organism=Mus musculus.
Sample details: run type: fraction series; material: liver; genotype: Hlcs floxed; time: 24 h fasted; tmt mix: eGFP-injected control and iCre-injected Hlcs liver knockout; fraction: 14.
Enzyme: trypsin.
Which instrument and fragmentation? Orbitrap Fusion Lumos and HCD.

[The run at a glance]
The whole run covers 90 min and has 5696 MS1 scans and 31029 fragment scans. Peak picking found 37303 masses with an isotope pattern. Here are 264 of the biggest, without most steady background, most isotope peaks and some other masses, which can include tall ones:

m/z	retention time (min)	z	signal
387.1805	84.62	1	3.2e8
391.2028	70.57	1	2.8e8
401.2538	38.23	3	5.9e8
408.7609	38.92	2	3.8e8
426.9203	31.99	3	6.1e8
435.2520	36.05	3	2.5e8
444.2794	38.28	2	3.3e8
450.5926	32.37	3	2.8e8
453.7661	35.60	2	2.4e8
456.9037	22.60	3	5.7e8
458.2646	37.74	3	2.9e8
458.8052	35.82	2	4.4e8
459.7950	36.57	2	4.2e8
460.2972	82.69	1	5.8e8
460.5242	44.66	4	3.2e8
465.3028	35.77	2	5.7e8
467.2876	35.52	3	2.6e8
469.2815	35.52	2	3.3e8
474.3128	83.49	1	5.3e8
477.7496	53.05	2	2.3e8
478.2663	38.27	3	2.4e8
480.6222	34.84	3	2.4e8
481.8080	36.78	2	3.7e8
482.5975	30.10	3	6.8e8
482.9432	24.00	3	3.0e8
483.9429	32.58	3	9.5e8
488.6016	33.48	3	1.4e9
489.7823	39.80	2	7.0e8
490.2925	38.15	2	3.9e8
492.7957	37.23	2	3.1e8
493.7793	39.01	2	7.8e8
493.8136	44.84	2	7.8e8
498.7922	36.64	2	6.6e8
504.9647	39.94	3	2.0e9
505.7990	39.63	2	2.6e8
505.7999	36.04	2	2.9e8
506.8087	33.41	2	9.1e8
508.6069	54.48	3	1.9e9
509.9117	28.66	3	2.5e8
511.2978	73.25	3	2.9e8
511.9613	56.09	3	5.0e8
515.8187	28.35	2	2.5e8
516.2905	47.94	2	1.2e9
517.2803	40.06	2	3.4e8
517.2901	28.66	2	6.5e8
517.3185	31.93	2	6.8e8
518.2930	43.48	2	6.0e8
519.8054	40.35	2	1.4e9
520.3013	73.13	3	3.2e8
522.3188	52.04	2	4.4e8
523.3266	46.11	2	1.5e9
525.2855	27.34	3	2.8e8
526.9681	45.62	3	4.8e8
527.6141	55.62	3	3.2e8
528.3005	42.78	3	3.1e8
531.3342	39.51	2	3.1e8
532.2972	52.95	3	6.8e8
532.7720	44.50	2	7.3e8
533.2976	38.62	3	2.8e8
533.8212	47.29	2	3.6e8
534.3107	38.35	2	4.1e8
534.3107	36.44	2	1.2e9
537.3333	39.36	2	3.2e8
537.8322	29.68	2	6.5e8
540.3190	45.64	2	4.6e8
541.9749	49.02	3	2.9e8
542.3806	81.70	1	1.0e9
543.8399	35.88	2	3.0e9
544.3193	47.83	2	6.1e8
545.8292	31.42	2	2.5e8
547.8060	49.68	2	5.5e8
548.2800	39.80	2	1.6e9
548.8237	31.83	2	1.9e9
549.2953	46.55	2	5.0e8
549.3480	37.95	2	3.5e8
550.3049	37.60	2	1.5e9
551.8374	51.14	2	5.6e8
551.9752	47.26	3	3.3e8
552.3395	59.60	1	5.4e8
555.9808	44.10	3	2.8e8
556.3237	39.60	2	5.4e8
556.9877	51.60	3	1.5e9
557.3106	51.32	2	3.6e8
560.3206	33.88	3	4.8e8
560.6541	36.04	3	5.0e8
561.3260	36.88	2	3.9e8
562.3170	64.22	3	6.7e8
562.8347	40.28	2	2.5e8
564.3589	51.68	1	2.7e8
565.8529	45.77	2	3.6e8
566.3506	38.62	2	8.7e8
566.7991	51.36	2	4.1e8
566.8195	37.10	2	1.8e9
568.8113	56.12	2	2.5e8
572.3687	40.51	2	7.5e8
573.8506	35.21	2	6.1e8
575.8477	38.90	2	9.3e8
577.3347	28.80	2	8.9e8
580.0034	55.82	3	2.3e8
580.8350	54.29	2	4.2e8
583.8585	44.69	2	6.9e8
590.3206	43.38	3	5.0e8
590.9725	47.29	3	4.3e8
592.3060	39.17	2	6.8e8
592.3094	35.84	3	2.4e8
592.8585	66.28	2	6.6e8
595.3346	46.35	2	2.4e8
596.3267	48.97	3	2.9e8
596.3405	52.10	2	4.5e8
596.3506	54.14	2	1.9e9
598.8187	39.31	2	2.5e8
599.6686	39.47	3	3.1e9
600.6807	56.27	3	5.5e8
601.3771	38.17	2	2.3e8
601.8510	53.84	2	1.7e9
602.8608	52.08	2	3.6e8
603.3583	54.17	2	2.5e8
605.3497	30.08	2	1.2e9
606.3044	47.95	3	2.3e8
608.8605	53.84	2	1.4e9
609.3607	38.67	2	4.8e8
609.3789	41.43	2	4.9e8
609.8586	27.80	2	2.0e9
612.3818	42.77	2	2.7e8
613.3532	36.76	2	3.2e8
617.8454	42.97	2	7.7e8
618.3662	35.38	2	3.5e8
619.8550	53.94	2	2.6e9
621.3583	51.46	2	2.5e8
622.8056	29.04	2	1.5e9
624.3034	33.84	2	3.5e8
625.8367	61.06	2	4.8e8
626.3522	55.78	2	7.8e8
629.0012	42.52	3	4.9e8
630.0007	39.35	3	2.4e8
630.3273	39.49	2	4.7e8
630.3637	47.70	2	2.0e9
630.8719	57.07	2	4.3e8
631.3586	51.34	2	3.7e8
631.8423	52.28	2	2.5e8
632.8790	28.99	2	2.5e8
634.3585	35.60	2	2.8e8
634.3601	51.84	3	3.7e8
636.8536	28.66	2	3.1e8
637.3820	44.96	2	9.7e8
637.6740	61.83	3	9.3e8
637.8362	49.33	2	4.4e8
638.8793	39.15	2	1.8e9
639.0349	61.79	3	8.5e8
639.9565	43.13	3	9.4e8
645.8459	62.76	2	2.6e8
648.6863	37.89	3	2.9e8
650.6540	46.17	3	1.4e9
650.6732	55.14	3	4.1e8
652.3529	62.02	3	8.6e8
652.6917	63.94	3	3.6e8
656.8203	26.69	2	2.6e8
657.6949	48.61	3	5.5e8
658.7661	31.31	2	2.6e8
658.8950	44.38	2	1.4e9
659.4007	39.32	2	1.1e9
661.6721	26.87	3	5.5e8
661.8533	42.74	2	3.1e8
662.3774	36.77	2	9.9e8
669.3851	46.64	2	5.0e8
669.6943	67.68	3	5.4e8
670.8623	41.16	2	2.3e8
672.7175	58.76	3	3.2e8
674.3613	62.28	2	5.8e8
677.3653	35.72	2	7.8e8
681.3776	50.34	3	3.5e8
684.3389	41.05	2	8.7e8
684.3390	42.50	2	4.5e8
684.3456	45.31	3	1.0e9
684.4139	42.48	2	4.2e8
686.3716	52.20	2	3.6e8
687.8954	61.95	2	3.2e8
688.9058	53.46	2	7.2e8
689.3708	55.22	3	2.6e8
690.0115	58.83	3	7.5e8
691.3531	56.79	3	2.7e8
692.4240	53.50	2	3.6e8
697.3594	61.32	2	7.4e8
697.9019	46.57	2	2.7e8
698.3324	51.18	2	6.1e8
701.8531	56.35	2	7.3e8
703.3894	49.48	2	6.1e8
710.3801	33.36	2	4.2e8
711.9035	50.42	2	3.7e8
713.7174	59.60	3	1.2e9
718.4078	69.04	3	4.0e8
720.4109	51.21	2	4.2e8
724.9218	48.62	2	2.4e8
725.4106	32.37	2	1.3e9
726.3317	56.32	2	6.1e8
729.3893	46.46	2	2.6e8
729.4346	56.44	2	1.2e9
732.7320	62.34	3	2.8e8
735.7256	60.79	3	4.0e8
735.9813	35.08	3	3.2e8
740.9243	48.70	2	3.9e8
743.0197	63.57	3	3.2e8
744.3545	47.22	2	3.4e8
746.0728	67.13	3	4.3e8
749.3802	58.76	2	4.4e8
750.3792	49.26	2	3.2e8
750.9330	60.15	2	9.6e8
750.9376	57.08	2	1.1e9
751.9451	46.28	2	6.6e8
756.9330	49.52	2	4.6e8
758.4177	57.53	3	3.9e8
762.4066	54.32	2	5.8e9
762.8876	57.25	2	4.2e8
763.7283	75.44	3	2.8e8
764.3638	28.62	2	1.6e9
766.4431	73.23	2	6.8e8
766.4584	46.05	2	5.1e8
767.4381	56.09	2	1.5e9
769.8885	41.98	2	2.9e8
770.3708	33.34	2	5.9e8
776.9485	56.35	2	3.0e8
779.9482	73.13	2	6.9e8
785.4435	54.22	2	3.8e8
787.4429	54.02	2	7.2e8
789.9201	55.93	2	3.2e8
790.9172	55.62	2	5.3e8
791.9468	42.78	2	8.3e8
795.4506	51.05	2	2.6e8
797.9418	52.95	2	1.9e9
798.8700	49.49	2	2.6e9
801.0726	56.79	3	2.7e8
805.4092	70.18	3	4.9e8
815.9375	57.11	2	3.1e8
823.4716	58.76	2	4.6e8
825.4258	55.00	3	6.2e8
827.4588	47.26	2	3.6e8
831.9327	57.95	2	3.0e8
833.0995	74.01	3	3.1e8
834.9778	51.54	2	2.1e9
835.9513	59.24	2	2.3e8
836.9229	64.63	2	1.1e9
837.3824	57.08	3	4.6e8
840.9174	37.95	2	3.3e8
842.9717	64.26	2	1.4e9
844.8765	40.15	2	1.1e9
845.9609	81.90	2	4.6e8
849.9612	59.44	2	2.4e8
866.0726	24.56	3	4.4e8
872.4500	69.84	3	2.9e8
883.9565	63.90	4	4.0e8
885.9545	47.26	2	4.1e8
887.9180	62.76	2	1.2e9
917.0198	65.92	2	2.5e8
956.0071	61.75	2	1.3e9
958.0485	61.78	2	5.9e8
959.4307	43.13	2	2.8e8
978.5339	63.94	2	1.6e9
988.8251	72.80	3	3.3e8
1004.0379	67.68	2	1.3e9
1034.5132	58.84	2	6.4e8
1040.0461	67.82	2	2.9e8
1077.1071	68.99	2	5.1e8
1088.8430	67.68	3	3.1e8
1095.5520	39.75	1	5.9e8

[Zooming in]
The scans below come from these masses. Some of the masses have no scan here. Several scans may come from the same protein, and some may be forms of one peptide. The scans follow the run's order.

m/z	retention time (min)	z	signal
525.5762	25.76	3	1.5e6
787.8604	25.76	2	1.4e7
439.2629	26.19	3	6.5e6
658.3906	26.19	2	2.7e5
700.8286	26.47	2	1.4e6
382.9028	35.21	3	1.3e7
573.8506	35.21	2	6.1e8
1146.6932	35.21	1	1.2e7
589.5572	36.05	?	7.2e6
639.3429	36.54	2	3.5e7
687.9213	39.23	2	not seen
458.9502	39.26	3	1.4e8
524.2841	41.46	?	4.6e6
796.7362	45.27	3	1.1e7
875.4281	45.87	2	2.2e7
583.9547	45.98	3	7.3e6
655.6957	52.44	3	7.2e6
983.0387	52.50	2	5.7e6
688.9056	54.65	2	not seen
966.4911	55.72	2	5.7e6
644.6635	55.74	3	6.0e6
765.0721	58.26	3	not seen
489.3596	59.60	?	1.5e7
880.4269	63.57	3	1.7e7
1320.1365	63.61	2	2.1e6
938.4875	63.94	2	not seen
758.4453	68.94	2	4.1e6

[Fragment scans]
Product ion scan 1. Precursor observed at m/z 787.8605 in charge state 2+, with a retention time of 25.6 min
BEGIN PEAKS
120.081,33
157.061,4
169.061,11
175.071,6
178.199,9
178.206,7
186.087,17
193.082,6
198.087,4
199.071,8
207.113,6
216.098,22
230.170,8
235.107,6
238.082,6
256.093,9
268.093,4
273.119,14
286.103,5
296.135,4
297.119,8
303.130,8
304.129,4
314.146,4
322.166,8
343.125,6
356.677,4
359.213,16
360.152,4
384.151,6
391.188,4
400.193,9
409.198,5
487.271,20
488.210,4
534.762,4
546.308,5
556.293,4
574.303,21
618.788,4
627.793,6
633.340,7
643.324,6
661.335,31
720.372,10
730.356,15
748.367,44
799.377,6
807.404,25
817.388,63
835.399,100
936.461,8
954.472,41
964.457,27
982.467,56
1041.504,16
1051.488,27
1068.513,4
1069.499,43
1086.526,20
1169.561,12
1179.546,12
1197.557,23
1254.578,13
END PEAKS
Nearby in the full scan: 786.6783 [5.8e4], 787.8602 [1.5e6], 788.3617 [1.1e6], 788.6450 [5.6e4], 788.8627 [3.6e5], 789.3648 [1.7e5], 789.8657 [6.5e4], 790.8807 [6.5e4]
Labelled peaks:
y2: 193.08
b1: 359.21
b2: 487.27
b3: 574.30
b4: 661.34
b5: 748.37
b6: 835.40
b7: 982.47
b8: 1069.50
b9: 1197.56
b10: 1254.58
y2-H2O: 175.07
y3-H2O: 303.13
y4-H2O: 360.15
y5-H2O: 488.21
b3-H2O: 556.29
b4-H2O: 643.32
b5-H2O: 730.36
b6-H2O: 817.39
b7-H2O: 964.46
b8-H2O: 1051.49
b9-H2O: 1179.55
a3: 546.31
a4: 633.34
a5: 720.37
a6: 807.40
a7: 954.47
a8: 1041.50
a9: 1169.56
int QG: 186.09
int QS-H2O: 198.09
int SF-CO: 207.11
int QS: 216.10
int SF: 235.11
int SQG: 273.12
int QGQ: 314.15
immonium F: 120.08
whole tag: 230.17
Best hit: [TMT6plex]-EQSSSSFSQGQSS 99%
Protein: Keratin, type I cytoskeletal 16 (KRT16, P08779, Homo sapiens) (or a close relative), a common contaminant

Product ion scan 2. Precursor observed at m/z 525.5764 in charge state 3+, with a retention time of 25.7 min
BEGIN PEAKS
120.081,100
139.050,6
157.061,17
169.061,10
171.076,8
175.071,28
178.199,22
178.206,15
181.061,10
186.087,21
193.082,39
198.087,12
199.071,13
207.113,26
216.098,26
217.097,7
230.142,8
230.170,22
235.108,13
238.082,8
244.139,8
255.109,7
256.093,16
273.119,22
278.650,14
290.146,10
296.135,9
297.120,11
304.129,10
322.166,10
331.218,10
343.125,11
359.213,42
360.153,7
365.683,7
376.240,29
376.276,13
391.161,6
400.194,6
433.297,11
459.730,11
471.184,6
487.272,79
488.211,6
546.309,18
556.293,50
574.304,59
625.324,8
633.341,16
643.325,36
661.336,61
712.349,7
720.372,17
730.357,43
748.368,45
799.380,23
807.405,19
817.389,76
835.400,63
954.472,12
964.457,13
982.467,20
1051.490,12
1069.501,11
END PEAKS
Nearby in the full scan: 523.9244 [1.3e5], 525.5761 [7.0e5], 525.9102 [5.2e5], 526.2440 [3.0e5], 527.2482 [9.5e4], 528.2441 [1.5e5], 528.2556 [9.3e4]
Same neutral mass as scan 1, at another charge and at about the same time. Shared peaks include scan 1's b2, b3, b4, b5, b6, b7, b8 and y2.
Labelled peaks:
y2: 193.08
b1: 359.21
b2: 487.27
b3: 574.30
b4: 661.34
b5: 748.37
b6: 835.40
b7: 982.47
b8: 1069.50
y2-H2O: 175.07
y4-H2O: 360.15
y5-H2O: 488.21
b3-H2O: 556.29
b4-H2O: 643.33
b5-H2O: 730.36
b6-H2O: 817.39
b7-H2O: 964.46
b8-H2O: 1051.49
a1: 331.22
a3: 546.31
a4: 633.34
a5: 720.37
a6: 807.41
a7: 954.47
int QG: 186.09
int QS-H2O: 198.09
int SF-CO: 207.11
int QS: 216.10
int SF-H2O: 217.10
int SF: 235.11
int SQG-H2O: 255.11
int SQG: 273.12
immonium F: 120.08
whole tag: 230.17
Best hit: [TMT6plex]-EQSSSSFSQGQSS 99%
Protein: Keratin, type I cytoskeletal 16 (KRT16, P08779, Homo sapiens) (or a close relative), a common contaminant

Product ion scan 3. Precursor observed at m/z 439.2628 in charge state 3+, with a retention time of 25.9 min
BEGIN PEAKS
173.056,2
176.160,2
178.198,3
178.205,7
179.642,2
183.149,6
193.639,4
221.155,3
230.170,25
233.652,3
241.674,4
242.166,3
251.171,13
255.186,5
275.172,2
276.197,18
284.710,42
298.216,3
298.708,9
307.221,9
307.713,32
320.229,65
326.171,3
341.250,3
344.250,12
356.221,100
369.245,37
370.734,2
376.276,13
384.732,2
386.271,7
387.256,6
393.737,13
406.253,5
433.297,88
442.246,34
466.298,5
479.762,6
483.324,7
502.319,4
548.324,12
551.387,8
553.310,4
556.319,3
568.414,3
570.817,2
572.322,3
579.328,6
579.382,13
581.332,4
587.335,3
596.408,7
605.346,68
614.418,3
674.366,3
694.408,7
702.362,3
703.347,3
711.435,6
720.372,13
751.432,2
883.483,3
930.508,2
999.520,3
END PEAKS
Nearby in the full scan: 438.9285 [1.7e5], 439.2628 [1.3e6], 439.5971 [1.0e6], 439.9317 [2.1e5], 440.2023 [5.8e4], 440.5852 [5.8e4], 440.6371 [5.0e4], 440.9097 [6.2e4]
Labelled peaks:
y1: 376.28
y2: 433.30
y6^2: 393.74
b8: 883.48
whole tag: 230.17
Best hit: [TMT6plex]-SAAAAGPQGK[TMT6plex] 50%
Protein: Msx2-interacting protein (Spen, Q62504), if the peptide is right

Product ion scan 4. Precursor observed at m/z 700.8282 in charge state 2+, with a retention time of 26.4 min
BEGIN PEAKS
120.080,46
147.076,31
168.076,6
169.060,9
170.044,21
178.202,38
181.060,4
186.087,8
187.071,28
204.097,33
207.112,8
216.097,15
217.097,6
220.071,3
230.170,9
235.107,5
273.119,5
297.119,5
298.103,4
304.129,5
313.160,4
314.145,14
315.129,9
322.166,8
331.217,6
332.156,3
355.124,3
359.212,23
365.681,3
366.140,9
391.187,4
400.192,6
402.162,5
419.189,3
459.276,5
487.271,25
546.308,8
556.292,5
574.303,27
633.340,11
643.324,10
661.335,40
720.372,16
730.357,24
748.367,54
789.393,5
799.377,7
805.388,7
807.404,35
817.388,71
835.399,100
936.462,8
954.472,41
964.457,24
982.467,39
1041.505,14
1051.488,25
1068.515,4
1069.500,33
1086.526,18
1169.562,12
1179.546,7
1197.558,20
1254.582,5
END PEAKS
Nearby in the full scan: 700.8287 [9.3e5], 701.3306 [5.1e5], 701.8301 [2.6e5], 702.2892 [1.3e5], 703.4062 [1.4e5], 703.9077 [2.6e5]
Relative to scan 1, the neutral mass is about 174.06 Da lighter. Shared peaks include that scan's b3, b4, b5, b6, b7, b8, b9 and b10.
Labelled peaks:
y1: 147.08
y2: 204.10
y3: 332.16
y4: 419.19
b1: 359.21
b2: 487.27
b3: 574.30
b4: 661.34
b5: 748.37
b6: 835.40
b7: 982.47
b8: 1069.50
b9: 1197.56
b10: 1254.58
y2-H2O: 186.09
y2-NH3: 187.07
y3-H2O: 314.15
y3-NH3: 315.13
y4-NH3: 402.16
b3-H2O: 556.29
b4-H2O: 643.32
b5-H2O: 730.36
b6-H2O: 817.39
b7-H2O: 964.46
b8-H2O: 1051.49
b9-H2O: 1179.55
a1: 331.22
a2: 459.28
a3: 546.31
a4: 633.34
a5: 720.37
a6: 807.40
a7: 954.47
a8: 1041.51
a9: 1169.56
int SF-CO: 207.11
int QS: 216.10
int SF-H2O: 217.10
int SF: 235.11
int SQG: 273.12
immonium F: 120.08
whole tag: 230.17
Best hit: [TMT6plex]-EQSSSSFSQGQ 99%
Protein: Keratin, type I cytoskeletal 16 (KRT16, P08779, Homo sapiens) (or a close relative), a common contaminant

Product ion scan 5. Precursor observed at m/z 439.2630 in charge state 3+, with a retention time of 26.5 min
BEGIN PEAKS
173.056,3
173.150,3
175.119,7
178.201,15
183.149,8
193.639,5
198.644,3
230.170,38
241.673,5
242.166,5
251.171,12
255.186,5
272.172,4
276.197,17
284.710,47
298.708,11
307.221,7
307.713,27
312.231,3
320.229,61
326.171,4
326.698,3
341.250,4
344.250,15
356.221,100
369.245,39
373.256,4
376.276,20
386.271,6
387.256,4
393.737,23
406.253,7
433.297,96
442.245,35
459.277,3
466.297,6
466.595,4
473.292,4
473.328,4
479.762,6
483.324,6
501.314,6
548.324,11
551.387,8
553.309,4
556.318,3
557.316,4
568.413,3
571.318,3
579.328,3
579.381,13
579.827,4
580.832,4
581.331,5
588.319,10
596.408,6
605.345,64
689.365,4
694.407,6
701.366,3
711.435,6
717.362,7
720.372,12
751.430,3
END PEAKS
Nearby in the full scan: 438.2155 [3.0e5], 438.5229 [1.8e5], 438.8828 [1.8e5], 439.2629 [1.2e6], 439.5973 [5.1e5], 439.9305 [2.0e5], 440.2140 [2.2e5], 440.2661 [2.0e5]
Labelled peaks:
y1: 376.28
y2: 433.30
y6^2: 393.74
b3: 459.28
whole tag: 230.17
Best hit: [TMT6plex]-SAAAAGPQGK[TMT6plex] 90%
Protein: Msx2-interacting protein (Spen, Q62504)

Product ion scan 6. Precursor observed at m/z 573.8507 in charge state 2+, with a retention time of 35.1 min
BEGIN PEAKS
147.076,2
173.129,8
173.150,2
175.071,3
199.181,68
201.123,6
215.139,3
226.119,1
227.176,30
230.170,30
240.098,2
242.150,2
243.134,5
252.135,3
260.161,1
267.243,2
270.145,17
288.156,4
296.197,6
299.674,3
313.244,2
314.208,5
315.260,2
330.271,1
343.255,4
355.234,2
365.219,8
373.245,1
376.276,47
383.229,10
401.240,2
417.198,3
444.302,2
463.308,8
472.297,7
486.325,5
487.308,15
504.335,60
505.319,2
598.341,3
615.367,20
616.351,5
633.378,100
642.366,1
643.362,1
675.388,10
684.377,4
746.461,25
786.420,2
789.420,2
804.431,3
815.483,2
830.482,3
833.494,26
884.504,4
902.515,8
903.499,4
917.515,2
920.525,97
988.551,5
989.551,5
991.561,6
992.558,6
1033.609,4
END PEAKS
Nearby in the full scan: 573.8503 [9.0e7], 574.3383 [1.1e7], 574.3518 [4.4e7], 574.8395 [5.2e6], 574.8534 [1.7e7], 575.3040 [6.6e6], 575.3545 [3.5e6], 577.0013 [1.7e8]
Labelled peaks:
y1: 376.28
y2: 504.34
y3: 633.38
y4: 746.46
y5: 833.49
y6: 920.53
y7: 1033.61
b2: 227.18
b3: 314.21
b4: 401.24
b6: 643.36
y2-H2O: 486.33
y2-NH3: 487.31
y3-H2O: 615.37
y3-NH3: 616.35
y4-NH3^2: 365.22
y5-H2O: 815.48
y6-H2O: 902.52
y6-NH3: 903.50
b3-H2O: 296.20
b4-H2O: 383.23
a2: 199.18
a4: 373.25
int SS-CO: 147.08
int IS-CO: 173.13
int SS: 175.07
int IS: 201.12
int IE-CO: 215.14
int IE: 243.13
int ISS-H2O: 270.15
int ISS: 288.16
int SSIE: 417.20
whole tag: 230.17
Best hit: IISSIEQK[TMT6plex] 99%
Protein: 14-3-3 protein epsilon (Ywhae, P62259)

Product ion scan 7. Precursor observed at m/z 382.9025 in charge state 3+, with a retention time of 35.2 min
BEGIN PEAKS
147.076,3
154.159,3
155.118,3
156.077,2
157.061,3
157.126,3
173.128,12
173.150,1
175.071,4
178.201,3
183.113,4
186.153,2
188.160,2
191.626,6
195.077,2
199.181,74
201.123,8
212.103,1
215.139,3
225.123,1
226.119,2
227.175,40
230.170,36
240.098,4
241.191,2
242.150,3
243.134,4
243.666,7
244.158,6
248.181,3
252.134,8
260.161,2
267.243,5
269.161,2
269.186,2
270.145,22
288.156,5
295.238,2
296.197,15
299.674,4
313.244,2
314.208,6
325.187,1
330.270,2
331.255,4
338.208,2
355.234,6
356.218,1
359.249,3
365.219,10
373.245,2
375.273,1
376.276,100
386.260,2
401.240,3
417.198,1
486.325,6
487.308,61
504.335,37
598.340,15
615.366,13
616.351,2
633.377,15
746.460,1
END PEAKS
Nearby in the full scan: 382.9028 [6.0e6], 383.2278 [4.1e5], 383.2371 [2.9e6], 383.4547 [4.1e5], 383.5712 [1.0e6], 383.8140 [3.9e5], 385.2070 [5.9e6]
The same neutral mass as scan 6, in a different charge state and at about the same time. The peaks in common include scan 6's b2, b3, b4, y1, y2, y3 and y4.
Labelled peaks:
y1: 376.28
y2: 504.34
y3: 633.38
y4: 746.46
b2: 227.18
b3: 314.21
b4: 401.24
y1-NH3: 359.25
y2-H2O: 486.33
y2-NH3: 487.31
y2-NH3^2: 244.16
y3-H2O: 615.37
y3-NH3: 616.35
y4-NH3^2: 365.22
b3-H2O: 296.20
a2: 199.18
a4: 373.25
int SS-CO: 147.08
int SS-H2O: 157.06
int IS-CO: 173.13
int SS: 175.07
int IS-H2O: 183.11
int IS: 201.12
int IE-CO: 215.14
int IE-H2O: 225.12
int IE: 243.13
int ISS-H2O: 270.15
int ISS: 288.16
int SSIE: 417.20
whole tag: 230.17
Best hit: IISSIEQK[TMT6plex] 99%
Protein: 14-3-3 protein epsilon (Ywhae, P62259)

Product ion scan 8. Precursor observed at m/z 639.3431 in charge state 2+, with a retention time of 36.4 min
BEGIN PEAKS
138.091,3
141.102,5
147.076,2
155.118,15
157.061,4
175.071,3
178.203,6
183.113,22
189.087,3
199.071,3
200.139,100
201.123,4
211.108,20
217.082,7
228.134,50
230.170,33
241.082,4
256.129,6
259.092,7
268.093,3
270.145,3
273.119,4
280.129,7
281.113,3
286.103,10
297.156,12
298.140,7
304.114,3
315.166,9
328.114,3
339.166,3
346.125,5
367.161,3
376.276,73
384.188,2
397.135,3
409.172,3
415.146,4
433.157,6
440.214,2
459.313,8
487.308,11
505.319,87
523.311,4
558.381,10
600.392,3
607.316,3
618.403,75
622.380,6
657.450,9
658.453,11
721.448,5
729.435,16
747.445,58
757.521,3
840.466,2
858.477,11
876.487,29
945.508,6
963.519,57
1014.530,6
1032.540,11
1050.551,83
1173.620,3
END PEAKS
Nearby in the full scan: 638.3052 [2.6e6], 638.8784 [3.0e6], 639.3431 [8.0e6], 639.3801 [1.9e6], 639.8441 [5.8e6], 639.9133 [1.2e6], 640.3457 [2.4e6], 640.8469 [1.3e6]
Labelled peaks:
y1: 376.28
y2: 505.32
y3: 618.40
y4: 747.45
y5: 876.49
y6: 963.52
y7: 1050.55
b2: 228.13
b3: 315.17
y2-H2O: 487.31
y3-H2O: 600.39
y4-H2O: 729.44
y5-H2O: 858.48
y6-H2O: 945.51
y7-H2O: 1032.54
b2-NH3: 211.11
b3-H2O: 297.16
b3-NH3: 298.14
b4-H2O: 384.19
a2: 200.14
int SS-CO: 147.08
int SS-H2O: 157.06
int SS: 175.07
int LS-H2O: 183.11
int SE-CO: 189.09
int SE-H2O: 199.07
int LS: 201.12
int SE: 217.08
int EE-H2O: 241.08
int EE: 259.09
int SSE-H2O: 286.10
int SSE: 304.11
int SEE-H2O: 328.11
int SEE: 346.13
int SSEE: 433.16
whole tag: 230.17
Best hit: NLSSEELEK[TMT6plex] 99%
Protein: Kynurenine formamidase (Afmid, Q8K4H1)

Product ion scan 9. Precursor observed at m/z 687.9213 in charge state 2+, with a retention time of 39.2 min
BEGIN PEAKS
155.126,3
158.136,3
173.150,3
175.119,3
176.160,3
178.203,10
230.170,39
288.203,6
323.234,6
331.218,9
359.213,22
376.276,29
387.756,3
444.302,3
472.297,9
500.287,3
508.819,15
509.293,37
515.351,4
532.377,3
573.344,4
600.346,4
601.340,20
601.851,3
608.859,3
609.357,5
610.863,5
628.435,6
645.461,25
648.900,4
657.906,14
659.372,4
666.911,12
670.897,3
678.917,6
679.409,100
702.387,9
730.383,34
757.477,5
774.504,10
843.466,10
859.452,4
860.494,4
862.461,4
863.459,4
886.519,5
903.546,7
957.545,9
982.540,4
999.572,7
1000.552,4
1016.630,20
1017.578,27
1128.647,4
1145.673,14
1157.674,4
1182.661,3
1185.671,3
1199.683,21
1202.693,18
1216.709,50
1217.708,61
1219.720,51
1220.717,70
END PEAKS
Labelled peaks:
y1: 376.28
y2: 532.38
y3: 645.46
y4: 774.50
y4^2: 387.76
y5: 903.55
y6: 1016.63
y6^2: 508.82
b1: 359.21
b2: 472.30
b3: 601.34
b4: 730.38
b5: 843.47
b6: 999.57
b6^2: 500.29
y2-NH3: 515.35
y3-NH3: 628.44
y4-NH3: 757.48
y5-NH3: 886.52
b6-NH3: 982.54
a1: 331.22
a2: 444.30
a3: 573.34
a4: 702.39
parent-H2O^2: 678.92
parent-NH3^2: 679.41
whole tag: 230.17
Best hit: [TMT6plex]-ELEEIRK[TMT6plex] 90% or [TMT6plex]-ELEELRK[TMT6plex] 10%
The sequence fits with Ile and with Leu.
Protein: Ubiquitin-conjugating enzyme E2 L3 (Ube2l3, P68037) (or a close relative)

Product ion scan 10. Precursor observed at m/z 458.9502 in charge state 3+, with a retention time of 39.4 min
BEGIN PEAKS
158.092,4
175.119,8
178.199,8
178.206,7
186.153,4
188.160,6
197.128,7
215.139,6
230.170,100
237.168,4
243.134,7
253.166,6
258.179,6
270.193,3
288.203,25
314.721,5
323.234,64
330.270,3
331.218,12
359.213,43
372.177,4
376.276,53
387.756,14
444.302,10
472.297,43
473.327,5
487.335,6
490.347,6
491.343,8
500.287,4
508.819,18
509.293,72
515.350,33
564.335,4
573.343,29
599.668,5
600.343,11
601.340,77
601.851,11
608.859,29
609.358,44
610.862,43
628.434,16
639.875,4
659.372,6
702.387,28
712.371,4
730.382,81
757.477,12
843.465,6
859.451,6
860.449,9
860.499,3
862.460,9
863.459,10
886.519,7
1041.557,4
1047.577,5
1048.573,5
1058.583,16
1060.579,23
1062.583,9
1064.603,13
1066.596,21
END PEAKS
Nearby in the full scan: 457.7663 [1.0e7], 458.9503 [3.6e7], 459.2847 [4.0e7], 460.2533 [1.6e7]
Same neutral mass as scan 9, at another charge and at about the same time. Shared peaks include that scan's b2, b3, b4, b5, b6^2, y1, y4^2 and y6^2.
Labelled peaks:
y1: 376.28
y3^2: 323.23
y4^2: 387.76
y6^2: 508.82
b1: 359.21
b2: 472.30
b3: 601.34
b4: 730.38
b5: 843.47
b6^2: 500.29
y2-NH3: 515.35
y2-NH3^2: 258.18
y3-NH3: 628.43
y3-NH3^2: 314.72
y4-NH3: 757.48
y5-NH3: 886.52
b4-H2O: 712.37
a1: 331.22
a2: 444.30
a3: 573.34
a4: 702.39
int LE-CO: 215.14
int LE: 243.13
int IR: 270.19
int LEE: 372.18
whole tag: 230.17
Best hit: [TMT6plex]-ELEEIRK[TMT6plex] 90% or [TMT6plex]-ELEELRK[TMT6plex] 10%
The sequence fits with Ile and with Leu.
Protein: Ubiquitin-conjugating enzyme E2 L3 (Ube2l3, P68037) (or a close relative)

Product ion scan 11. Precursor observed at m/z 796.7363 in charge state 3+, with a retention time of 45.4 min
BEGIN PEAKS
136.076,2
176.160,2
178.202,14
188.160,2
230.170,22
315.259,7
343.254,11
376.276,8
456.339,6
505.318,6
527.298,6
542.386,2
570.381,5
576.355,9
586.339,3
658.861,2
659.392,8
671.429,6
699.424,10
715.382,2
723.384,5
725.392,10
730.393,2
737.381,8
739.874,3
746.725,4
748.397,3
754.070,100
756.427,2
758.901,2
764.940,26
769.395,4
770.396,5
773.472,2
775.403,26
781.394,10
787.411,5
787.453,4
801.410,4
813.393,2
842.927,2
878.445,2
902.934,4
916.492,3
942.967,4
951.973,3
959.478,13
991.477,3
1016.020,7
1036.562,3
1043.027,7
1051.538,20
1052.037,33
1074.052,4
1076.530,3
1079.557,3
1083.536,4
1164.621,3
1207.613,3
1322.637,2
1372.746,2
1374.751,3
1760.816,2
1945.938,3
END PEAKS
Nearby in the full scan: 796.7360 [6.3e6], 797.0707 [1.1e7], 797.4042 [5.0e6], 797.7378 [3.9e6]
Labelled peaks:
y1: 376.28
y2: 505.32
y3: 576.36
y4: 723.38
b1: 343.25
b2: 456.34
b3: 570.38
b4: 699.42
y4-CH4SO: 659.39
y5-CH4SO: 787.45
y6-CH4SO: 916.49
y7-CH4SO: 1079.56
y8-CH4SO: 1207.61
y9-CH4SO: 1322.64
a1: 315.26
a3: 542.39
a4: 671.43
parent-CH4SO^3: 775.40
immonium Y: 136.08
whole tag: 230.17
Best hit: [TMT6plex]-ILNEM[Oxidation]RDQYEQM[Oxidation]AEK[TMT6plex] 99%
Protein: Keratin, type I cytoskeletal 16 (KRT16, P08779, Homo sapiens) (or a close relative), a common contaminant

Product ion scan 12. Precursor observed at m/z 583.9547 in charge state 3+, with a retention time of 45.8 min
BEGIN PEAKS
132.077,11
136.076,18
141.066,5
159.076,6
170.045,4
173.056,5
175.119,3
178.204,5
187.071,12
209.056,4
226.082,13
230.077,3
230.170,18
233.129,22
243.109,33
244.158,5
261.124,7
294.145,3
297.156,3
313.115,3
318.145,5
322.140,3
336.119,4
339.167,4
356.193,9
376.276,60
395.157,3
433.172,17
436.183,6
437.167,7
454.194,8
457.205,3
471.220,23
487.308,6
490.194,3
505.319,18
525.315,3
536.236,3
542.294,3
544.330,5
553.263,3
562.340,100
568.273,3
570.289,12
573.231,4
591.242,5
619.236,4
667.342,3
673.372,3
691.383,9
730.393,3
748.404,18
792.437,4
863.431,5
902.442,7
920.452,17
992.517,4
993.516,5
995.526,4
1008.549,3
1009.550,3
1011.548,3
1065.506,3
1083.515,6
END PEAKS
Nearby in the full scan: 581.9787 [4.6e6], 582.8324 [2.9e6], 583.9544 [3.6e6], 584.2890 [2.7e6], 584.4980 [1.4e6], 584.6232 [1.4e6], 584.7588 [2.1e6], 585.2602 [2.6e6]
Labelled peaks:
y1: 376.28
y2: 505.32
y3: 562.34
y4: 691.38
y5: 748.40
y6: 863.43
y7: 920.45
y8: 1083.52
b2: 243.11
b3: 356.19
b4: 471.22
b5: 570.29
b6: 667.34
y2-H2O: 487.31
y2-H2O^2: 244.16
y3-H2O: 544.33
y4-H2O: 673.37
y5-H2O: 730.39
y7-H2O: 902.44
y8-H2O: 1065.51
b2-NH3: 226.08
b3-NH3: 339.17
b4-NH3: 454.19
b5-NH3: 553.26
a5: 542.29
int GE-CO: 159.08
int GD: 173.06
int GE: 187.07
int GDG: 230.08
int PY-CO: 233.13
int PY: 261.12
int PYG: 318.15
int YGD: 336.12
int PYGD: 433.17
int PYGDG: 490.19
int PYGDGE: 619.24
immonium Y: 136.08
whole tag: 230.17
Best hit: NQLDVPYGDGEGEK[TMT6plex] 99%
Protein: Kynurenine formamidase (Afmid, Q8K4H1)

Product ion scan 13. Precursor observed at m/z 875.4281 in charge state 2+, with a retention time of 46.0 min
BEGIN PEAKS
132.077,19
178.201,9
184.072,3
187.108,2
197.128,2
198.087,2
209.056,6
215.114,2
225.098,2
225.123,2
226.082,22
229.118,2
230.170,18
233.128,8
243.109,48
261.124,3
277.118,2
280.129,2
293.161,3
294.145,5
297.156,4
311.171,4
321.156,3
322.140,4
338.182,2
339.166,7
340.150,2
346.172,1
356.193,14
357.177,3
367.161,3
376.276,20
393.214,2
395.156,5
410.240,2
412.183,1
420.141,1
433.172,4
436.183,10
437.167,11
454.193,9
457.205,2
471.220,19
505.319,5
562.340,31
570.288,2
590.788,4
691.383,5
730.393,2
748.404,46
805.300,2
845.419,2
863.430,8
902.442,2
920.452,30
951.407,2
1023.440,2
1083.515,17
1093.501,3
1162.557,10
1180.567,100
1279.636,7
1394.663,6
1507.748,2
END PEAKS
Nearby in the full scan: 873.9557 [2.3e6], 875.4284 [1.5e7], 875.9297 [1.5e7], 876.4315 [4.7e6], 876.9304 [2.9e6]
The same neutral mass as scan 12, in a different charge state and at about the same time. Shared peaks include that scan's y1, y2, y3, y4, y5, y6, y7 and y8.
Labelled peaks:
y1: 376.28
y2: 505.32
y3: 562.34
y4: 691.38
y5: 748.40
y6: 863.43
y7: 920.45
y8: 1083.52
y9: 1180.57
y9^2: 590.79
y10: 1279.64
y11: 1394.66
y12: 1507.75
b2: 243.11
b3: 356.19
b4: 471.22
b5: 570.29
y5-H2O: 730.39
y6-H2O: 845.42
y7-H2O: 902.44
y9-H2O: 1162.56
b2-H2O: 225.10
b2-NH3: 226.08
b3-H2O: 338.18
b3-NH3: 339.17
b4-NH3: 454.19
a2: 215.11
int VP: 197.13
int LD: 229.12
int PY-CO: 233.13
int PY: 261.12
int QLD: 357.18
int PYGD: 433.17
whole tag: 230.17
Best hit: NQLDVPYGDGEGEK[TMT6plex] 99%
Protein: Kynurenine formamidase (Afmid, Q8K4H1)

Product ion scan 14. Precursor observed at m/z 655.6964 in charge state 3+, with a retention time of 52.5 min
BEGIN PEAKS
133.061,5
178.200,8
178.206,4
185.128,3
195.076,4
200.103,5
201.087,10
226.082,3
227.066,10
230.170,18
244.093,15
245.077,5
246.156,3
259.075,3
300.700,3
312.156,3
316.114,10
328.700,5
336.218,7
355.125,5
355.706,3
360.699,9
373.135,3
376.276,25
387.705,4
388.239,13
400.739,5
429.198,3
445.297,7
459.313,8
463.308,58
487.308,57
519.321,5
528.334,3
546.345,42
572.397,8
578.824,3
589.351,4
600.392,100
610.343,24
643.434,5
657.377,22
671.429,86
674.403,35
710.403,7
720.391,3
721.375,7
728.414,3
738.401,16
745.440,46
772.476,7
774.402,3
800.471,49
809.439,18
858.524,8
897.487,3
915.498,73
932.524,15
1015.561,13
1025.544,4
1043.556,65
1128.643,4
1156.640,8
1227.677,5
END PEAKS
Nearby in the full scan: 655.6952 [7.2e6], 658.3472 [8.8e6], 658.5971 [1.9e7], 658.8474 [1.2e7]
Labelled peaks:
y1: 376.28
y2: 463.31
y3: 610.34
y4: 738.40
y5: 809.44
b2: 388.24
b3: 487.31
b4: 600.39
b5: 671.43
b6: 800.47
b7: 915.50
b8: 1043.56
b9: 1156.64
b10: 1227.68
y2-H2O: 445.30
y3-CH4SO: 546.35
y4-CH4SO: 674.40
y4-H2O: 720.39
y4-NH3: 721.38
y4-H2O^2: 360.70
y5-CH4SO: 745.44
y6-CH4SO: 858.52
b7-H2O: 897.49
b8-H2O: 1025.54
a3: 459.31
a4: 572.40
a5: 643.43
a6: 772.48
a8: 1015.56
a9: 1128.64
int LA: 185.13
int AQ: 200.10
int AE: 201.09
int ED-H2O: 227.07
int DQ: 244.09
int ED: 245.08
int AED: 316.11
int EDQ-H2O: 355.13
int EDQ: 373.14
int LAED: 429.20
whole tag: 230.17
Best hit: [TMT6plex]-GTVLAEDQLAQM[Oxidation]SK[TMT6plex] 99%
Protein: Vacuolar-sorting protein SNF8 (Snf8, Q9CZ28)

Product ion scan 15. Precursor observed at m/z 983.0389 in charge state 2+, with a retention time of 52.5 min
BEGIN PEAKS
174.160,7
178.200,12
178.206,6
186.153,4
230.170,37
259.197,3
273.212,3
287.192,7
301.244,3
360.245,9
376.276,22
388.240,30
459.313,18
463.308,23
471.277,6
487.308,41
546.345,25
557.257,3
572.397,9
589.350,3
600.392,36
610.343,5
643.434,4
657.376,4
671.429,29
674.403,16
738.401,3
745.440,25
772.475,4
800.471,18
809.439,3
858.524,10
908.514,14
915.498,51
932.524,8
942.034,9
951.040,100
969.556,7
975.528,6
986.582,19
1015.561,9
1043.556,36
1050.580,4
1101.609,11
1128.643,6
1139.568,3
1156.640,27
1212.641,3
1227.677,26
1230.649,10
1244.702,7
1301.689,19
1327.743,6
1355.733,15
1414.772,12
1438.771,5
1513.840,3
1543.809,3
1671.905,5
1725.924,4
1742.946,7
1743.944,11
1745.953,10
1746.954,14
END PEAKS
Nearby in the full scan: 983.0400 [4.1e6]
Same neutral mass as scan 14, in a different charge state and at about the same time. Shared peaks include that scan's b8, b9, b10, y1, y2, y3, y4 and y5.
Labelled peaks:
y1: 376.28
y2: 463.31
y3: 610.34
y4: 738.40
y5: 809.44
y7: 1050.58
b1: 287.19
b2: 388.24
b3: 487.31
b4: 600.39
b5: 671.43
b6: 800.47
b7: 915.50
b8: 1043.56
b9: 1156.64
b10: 1227.68
b11: 1355.73
y3-CH4SO: 546.35
y4-CH4SO: 674.40
y5-CH4SO: 745.44
y6-CH4SO: 858.52
y7-CH4SO: 986.58
y8-CH4SO: 1101.61
y9-CH4SO: 1230.65
y10-CH4SO: 1301.69
y11-CH4SO: 1414.77
y12-CH4SO: 1513.84
b12-CH4SO: 1438.77
a1: 259.20
a2: 360.25
a3: 459.31
a4: 572.40
a5: 643.43
a6: 772.48
a8: 1015.56
a9: 1128.64
a11: 1327.74
parent-CH4SO^2: 951.04
whole tag: 230.17
Best hit: [TMT6plex]-GTVLAEDQLAQM[Oxidation]SK[TMT6plex] 99%
Protein: Vacuolar-sorting protein SNF8 (Snf8, Q9CZ28)

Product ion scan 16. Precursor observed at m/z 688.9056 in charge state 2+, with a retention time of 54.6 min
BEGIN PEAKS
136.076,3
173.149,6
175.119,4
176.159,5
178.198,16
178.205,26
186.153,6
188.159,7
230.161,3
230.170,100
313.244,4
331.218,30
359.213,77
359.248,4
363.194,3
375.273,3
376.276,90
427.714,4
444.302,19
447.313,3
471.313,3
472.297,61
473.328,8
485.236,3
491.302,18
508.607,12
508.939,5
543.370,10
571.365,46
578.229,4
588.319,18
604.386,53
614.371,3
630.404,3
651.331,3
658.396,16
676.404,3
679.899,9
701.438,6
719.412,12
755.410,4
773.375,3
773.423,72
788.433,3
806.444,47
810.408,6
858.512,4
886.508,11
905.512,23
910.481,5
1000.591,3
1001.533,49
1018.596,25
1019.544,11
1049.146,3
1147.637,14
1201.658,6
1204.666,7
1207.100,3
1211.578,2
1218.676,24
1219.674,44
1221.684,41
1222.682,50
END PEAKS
Labelled peaks:
y1: 376.28
y2: 491.30
y3: 604.39
y4: 719.41
y5: 806.44
y6: 905.51
y7: 1018.60
b1: 359.21
b2: 472.30
b3: 571.37
b4: 658.40
b5: 773.42
b6: 886.51
b7: 1001.53
y1-NH3: 359.25
y5-H2O: 788.43
y7-H2O: 1000.59
b5-H2O: 755.41
a1: 331.22
a2: 444.30
a3: 543.37
a4: 630.40
a6: 858.51
parent-H2O^2: 679.90
whole tag: 230.17
Best hit: [TMT6plex]-ELVSDLDK[TMT6plex] 99%
Protein: Serine protease inhibitor A3N (Serpina3n, Q91WP6)

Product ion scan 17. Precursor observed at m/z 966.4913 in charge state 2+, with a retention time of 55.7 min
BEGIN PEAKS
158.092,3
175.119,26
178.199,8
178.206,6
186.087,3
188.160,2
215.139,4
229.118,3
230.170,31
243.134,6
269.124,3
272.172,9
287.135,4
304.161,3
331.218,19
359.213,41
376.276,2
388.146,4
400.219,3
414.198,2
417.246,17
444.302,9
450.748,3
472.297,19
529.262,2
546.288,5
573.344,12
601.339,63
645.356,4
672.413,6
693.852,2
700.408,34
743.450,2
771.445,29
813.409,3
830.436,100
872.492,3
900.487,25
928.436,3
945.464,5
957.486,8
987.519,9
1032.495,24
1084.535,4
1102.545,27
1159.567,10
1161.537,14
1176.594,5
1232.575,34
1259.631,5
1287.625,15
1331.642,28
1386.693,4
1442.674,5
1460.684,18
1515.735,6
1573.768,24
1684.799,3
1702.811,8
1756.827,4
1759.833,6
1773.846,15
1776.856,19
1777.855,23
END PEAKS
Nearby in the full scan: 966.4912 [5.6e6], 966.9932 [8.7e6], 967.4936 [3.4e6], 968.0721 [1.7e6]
Labelled peaks:
y1: 175.12
y2: 304.16
y3: 417.25
y4: 546.29
y5: 645.36
y7: 830.44
y8: 945.46
y9: 1032.50
y10: 1161.54
y11: 1232.58
y12: 1331.64
y13: 1460.68
y14: 1573.77
b1: 359.21
b2: 472.30
b3: 601.34
b4: 700.41
b5: 771.45
b6: 900.49
b7: 987.52
b8: 1102.55
b9: 1159.57
b10: 1287.63
b11: 1386.69
b12: 1515.74
y1-NH3: 158.09
y2-NH3: 287.14
y3-NH3: 400.22
y4-NH3: 529.26
y7-NH3: 813.41
y8-NH3: 928.44
y13-H2O: 1442.67
b8-H2O: 1084.54
a1: 331.22
a2: 444.30
a3: 573.34
a4: 672.41
a5: 743.45
a6: 872.49
a10: 1259.63
parent-H2O^2: 957.49
int GQ: 186.09
int LE-CO: 215.14
int EV: 229.12
int LE: 243.13
int SDGQ: 388.15
int GQVE: 414.20
whole tag: 230.17
Best hit: [TMT6plex]-ELEVAESDGQVELER 99%
Protein: Hsp90 co-chaperone Cdc37 (Cdc37, Q61081)

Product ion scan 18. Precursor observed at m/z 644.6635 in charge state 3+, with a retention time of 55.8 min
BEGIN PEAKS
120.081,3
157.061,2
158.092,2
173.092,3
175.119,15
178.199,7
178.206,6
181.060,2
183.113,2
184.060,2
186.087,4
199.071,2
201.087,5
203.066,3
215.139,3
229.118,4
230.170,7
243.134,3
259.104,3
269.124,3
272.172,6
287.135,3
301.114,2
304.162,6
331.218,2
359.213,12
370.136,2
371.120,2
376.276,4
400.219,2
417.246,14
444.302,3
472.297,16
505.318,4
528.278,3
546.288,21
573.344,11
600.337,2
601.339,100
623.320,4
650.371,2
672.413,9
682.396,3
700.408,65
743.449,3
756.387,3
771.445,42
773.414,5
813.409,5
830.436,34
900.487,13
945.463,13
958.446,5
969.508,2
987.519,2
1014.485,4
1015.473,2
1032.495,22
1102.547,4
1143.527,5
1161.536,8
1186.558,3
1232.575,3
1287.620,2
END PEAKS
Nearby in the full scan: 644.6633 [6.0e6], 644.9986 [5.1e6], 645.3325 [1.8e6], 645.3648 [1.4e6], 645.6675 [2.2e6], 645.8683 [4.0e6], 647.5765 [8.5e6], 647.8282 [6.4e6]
Same neutral mass as scan 17, at another charge and at about the same time. The peaks in common include that scan's y2, y3, y4, y7, y8, y9, y10 and y11.
Labelled peaks:
y1: 175.12
y2: 304.16
y3: 417.25
y4: 546.29
y6: 773.41
y7: 830.44
y8: 945.46
y9: 1032.50
y10: 1161.54
y11: 1232.58
b1: 359.21
b2: 472.30
b3: 601.34
b4: 700.41
b5: 771.45
b6: 900.49
b7: 987.52
b8: 1102.55
b10: 1287.62
y1-NH3: 158.09
y2-NH3: 287.14
y3-NH3: 400.22
y4-H2O: 528.28
y6-NH3: 756.39
y7-NH3: 813.41
y9-H2O: 1014.49
y9-NH3: 1015.47
y10-H2O: 1143.53
b4-H2O: 682.40
b7-H2O: 969.51
a1: 331.22
a2: 444.30
a3: 573.34
a4: 672.41
a5: 743.45
int AE-CO: 173.09
int GQ: 186.09
int AE: 201.09
int SD: 203.07
int LE-CO: 215.14
int EV: 229.12
int LE: 243.13
int DGQ: 301.11
whole tag: 230.17
Best hit: [TMT6plex]-ELEVAESDGQVELER 99%
Protein: Hsp90 co-chaperone Cdc37 (Cdc37, Q61081)

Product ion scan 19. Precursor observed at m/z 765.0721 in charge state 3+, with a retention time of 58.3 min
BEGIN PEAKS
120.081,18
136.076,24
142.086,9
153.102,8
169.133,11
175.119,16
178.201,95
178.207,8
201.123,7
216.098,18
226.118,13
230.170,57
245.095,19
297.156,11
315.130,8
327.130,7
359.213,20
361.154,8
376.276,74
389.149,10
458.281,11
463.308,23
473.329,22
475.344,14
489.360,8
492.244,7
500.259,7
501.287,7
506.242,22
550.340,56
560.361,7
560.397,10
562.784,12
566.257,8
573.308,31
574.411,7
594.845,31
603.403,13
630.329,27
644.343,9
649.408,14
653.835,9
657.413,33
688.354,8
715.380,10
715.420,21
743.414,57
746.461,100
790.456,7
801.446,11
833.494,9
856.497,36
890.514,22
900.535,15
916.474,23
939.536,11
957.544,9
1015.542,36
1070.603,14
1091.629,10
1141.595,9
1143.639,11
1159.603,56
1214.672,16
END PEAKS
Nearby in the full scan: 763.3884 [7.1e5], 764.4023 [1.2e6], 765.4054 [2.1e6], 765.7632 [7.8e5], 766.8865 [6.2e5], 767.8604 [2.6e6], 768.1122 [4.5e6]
Labelled peaks:
y1: 376.28
y2: 463.31
y3: 550.34
y4: 649.41
y5: 746.46
y6: 833.49
y7: 890.51
b1: 359.21
b2: 458.28
b3: 573.31
b4: 630.33
b5: 743.41
b6: 856.50
b7: 957.54
b9: 1159.60
y9-CH4SO: 1070.60
b7-H2O: 939.54
b9-H2O: 1141.60
a5: 715.42
int PM[Oxidation]: 245.10
int PM[Oxidation]GS: 389.15
whole tag: 230.17
Best hit: [TMT6plex]-EVDGLLTSDPM[Oxidation]GSPVSSK[TMT6plex] 99%
Protein: Ataxin-2-like protein (Atxn2l, Q7TQH0)

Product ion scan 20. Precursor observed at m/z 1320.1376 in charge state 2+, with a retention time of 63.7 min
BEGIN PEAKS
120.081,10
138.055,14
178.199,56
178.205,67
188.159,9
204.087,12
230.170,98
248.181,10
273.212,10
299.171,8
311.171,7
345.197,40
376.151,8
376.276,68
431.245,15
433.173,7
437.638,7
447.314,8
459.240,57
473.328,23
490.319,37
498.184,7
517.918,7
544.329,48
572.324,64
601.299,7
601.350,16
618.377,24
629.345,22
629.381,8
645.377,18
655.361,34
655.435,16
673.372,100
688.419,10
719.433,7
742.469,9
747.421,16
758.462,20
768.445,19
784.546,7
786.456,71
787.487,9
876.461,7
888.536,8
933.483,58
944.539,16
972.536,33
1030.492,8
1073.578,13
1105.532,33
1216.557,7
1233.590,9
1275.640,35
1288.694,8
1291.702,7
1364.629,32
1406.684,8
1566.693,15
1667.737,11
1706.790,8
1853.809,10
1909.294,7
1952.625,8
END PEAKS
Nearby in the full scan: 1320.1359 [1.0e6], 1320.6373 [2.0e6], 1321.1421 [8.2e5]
Labelled peaks:
y1: 376.28
y2: 490.32
y3: 618.38
y4: 747.42
y5: 876.46
y6: 933.48
y8: 1105.53
y9: 1233.59
y10: 1364.63
y12: 1566.69
y13: 1667.74
y14: 1853.81
b1: 345.20
b2: 459.24
b3: 572.32
b4: 673.37
b5: 786.46
b6: 972.54
b7: 1073.58
b9: 1275.64
b10: 1406.68
b13: 1706.79
y3-NH3: 601.35
y7-H2O: 1030.49
y9-NH3: 1216.56
b4-H2O: 655.36
b5-H2O: 768.45
a2: 431.25
a3: 544.33
a4: 645.38
a5: 758.46
a6: 944.54
whole tag: 230.17
Best hit: [TMT6plex]-DNLTLWTSDMQGDGEEQNK[TMT6plex] 99%
Protein: 14-3-3 protein epsilon (Ywhae, P62259)

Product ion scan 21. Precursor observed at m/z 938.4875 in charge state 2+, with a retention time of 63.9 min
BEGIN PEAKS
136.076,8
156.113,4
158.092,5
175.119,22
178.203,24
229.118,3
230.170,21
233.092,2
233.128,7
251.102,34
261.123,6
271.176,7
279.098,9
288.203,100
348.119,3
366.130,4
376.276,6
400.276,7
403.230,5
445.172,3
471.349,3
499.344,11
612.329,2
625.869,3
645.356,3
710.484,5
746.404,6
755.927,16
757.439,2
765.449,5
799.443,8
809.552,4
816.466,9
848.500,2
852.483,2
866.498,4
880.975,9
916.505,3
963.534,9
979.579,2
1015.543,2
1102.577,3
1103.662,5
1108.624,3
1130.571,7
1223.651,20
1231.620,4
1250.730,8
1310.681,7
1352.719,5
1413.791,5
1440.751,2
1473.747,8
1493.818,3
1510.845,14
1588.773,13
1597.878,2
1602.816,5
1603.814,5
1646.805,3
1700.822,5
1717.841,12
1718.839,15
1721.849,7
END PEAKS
Labelled peaks:
y1: 175.12
y2: 288.20
y3: 403.23
y5: 645.36
y6: 746.40
y7: 1103.66
y8: 1250.73
y8^2: 625.87
y9: 1413.79
y10: 1510.85
y10^2: 755.93
y11: 1597.88
y11^2: 799.44
y12^2: 880.98
b2: 279.10
b3: 366.13
b7: 1130.57
b8: 1231.62
b10: 1473.75
b11: 1588.77
y1-NH3: 158.09
y2-NH3: 271.18
y10-NH3: 1493.82
b3-H2O: 348.12
b4-H2O: 445.17
a2: 251.10
a7: 1102.58
int DL: 229.12
int PY-CO: 233.13
int PY: 261.12
int PYFK[TMT6plex]: 765.45
int PYFK[TMT6plex]T: 866.50
int PYFK[TMT6plex]TI: 979.58
immonium Y: 136.08
whole tag: 230.17
Best hit: DYSPYFK[TMT6plex]TIEDLR 99%
Protein: Keratin, type I cytoskeletal 16 (KRT16, P08779, Homo sapiens) (or a close relative), a common contaminant

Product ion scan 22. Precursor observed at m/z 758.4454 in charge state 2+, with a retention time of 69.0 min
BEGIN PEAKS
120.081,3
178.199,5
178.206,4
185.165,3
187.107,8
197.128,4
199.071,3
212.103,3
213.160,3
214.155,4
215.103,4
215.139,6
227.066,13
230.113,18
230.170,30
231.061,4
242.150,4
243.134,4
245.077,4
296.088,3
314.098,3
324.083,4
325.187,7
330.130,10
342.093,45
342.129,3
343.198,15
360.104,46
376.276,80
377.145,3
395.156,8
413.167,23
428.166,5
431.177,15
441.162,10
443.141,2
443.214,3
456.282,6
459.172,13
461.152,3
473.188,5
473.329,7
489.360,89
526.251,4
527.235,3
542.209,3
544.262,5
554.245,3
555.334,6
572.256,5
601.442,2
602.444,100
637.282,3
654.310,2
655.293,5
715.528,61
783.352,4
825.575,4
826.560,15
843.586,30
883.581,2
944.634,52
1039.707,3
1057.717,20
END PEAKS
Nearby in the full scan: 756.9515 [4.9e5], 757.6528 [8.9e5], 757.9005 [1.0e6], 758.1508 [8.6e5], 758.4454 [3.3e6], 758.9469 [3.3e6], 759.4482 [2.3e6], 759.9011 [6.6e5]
Labelled peaks:
y1: 376.28
y2: 489.36
y3: 602.44
y4: 715.53
y5: 843.59
y6: 944.63
y7: 1057.72
b2: 245.08
b3: 360.10
b4: 459.17
b5: 572.26
y5-NH3: 826.56
y7-H2O: 1039.71
b2-H2O: 227.07
b3-H2O: 342.09
b4-H2O: 441.16
b5-H2O: 554.25
b6-H2O: 655.29
b7-H2O: 783.35
a4: 431.18
a5: 544.26
int VL-CO: 185.17
int DV-CO: 187.11
int LT-H2O: 197.13
int TQ-H2O: 212.10
int VL: 213.16
int QI-CO: 214.16
int DV: 215.10
int LT: 215.14
int TQ: 230.11
int DD: 231.06
int QI: 242.15
int LTQ-H2O: 325.19
int DDV: 330.13
int LTQ: 343.20
int DDVL: 443.21
int LTQI: 456.28
whole tag: 230.17
Best hit: EDDVLTQIILK[TMT6plex] 99%
Protein: Kynurenine formamidase (Afmid, Q8K4H1)

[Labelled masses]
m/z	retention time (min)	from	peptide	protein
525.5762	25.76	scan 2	[TMT6plex]-EQSSSSFSQGQSS	KRT16 of Homo sapiens (or a close relative), a contaminant
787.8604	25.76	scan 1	[TMT6plex]-EQSSSSFSQGQSS	KRT16 of Homo sapiens (or a close relative), a contaminant
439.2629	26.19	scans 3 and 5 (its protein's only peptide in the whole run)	[TMT6plex]-SAAAAGPQGK[TMT6plex]	Spen (rests on one peptide)
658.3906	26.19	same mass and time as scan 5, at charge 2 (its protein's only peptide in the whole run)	[TMT6plex]-SAAAAGPQGK[TMT6plex]	Spen (rests on one peptide)
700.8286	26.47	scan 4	[TMT6plex]-EQSSSSFSQGQ	KRT16 of Homo sapiens (or a close relative), a contaminant
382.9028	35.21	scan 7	IISSIEQK[TMT6plex]	Ywhae
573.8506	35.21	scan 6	IISSIEQK[TMT6plex]	Ywhae
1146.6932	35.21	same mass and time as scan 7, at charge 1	IISSIEQK[TMT6plex]	Ywhae
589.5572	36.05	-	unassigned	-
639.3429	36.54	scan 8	NLSSEELEK[TMT6plex]	Afmid
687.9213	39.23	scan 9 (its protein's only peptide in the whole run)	[TMT6plex]-ELEEIRK[TMT6plex]	Ube2l3 (or a close relative) (rests on one peptide)
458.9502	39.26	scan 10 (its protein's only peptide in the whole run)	[TMT6plex]-ELEEIRK[TMT6plex]	Ube2l3 (or a close relative) (rests on one peptide)
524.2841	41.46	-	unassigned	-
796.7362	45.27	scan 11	[TMT6plex]-ILNEM[Oxidation]RDQYEQM[Oxidation]AEK[TMT6plex]	KRT16 of Homo sapiens (or a close relative), a contaminant
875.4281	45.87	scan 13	NQLDVPYGDGEGEK[TMT6plex]	Afmid
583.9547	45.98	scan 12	NQLDVPYGDGEGEK[TMT6plex]	Afmid
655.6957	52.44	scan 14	[TMT6plex]-GTVLAEDQLAQM[Oxidation]SK[TMT6plex]	Snf8
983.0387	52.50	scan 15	[TMT6plex]-GTVLAEDQLAQM[Oxidation]SK[TMT6plex]	Snf8
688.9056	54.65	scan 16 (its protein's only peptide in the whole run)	[TMT6plex]-ELVSDLDK[TMT6plex]	Serpina3n (rests on one peptide)
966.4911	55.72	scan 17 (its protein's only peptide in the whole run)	[TMT6plex]-ELEVAESDGQVELER	Cdc37 (rests on one peptide)
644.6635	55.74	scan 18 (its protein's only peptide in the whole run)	[TMT6plex]-ELEVAESDGQVELER	Cdc37 (rests on one peptide)
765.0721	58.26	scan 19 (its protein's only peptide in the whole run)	[TMT6plex]-EVDGLLTSDPM[Oxidation]GSPVSSK[TMT6plex]	Atxn2l (rests on one peptide)
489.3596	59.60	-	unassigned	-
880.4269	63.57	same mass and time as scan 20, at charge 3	[TMT6plex]-DNLTLWTSDMQGDGEEQNK[TMT6plex]	Ywhae
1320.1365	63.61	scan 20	[TMT6plex]-DNLTLWTSDMQGDGEEQNK[TMT6plex]	Ywhae
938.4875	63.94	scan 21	DYSPYFK[TMT6plex]TIEDLR	KRT16 of Homo sapiens (or a close relative), a contaminant
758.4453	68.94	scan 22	EDDVLTQIILK[TMT6plex]	Afmid

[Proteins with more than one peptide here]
- Scans 1, 2, 4, 11 and 21: 4 peptides of Keratin, type I cytoskeletal 16 (KRT16, P08779, Homo sapiens), a common contaminant. These scans cover residues 163-175, 285-299 and 461-473 of its 473 residues.
- Scans 6, 7 and 20: 2 peptides of 14-3-3 protein epsilon (Ywhae, P62259). These scans cover residues 62-69 and 226-244 of its 255 residues.
- Scans 8, 12, 13 and 22: 3 peptides of Kynurenine formamidase (Afmid, Q8K4H1). These scans cover residues 15-23, 60-73 and 289-299 of its 305 residues.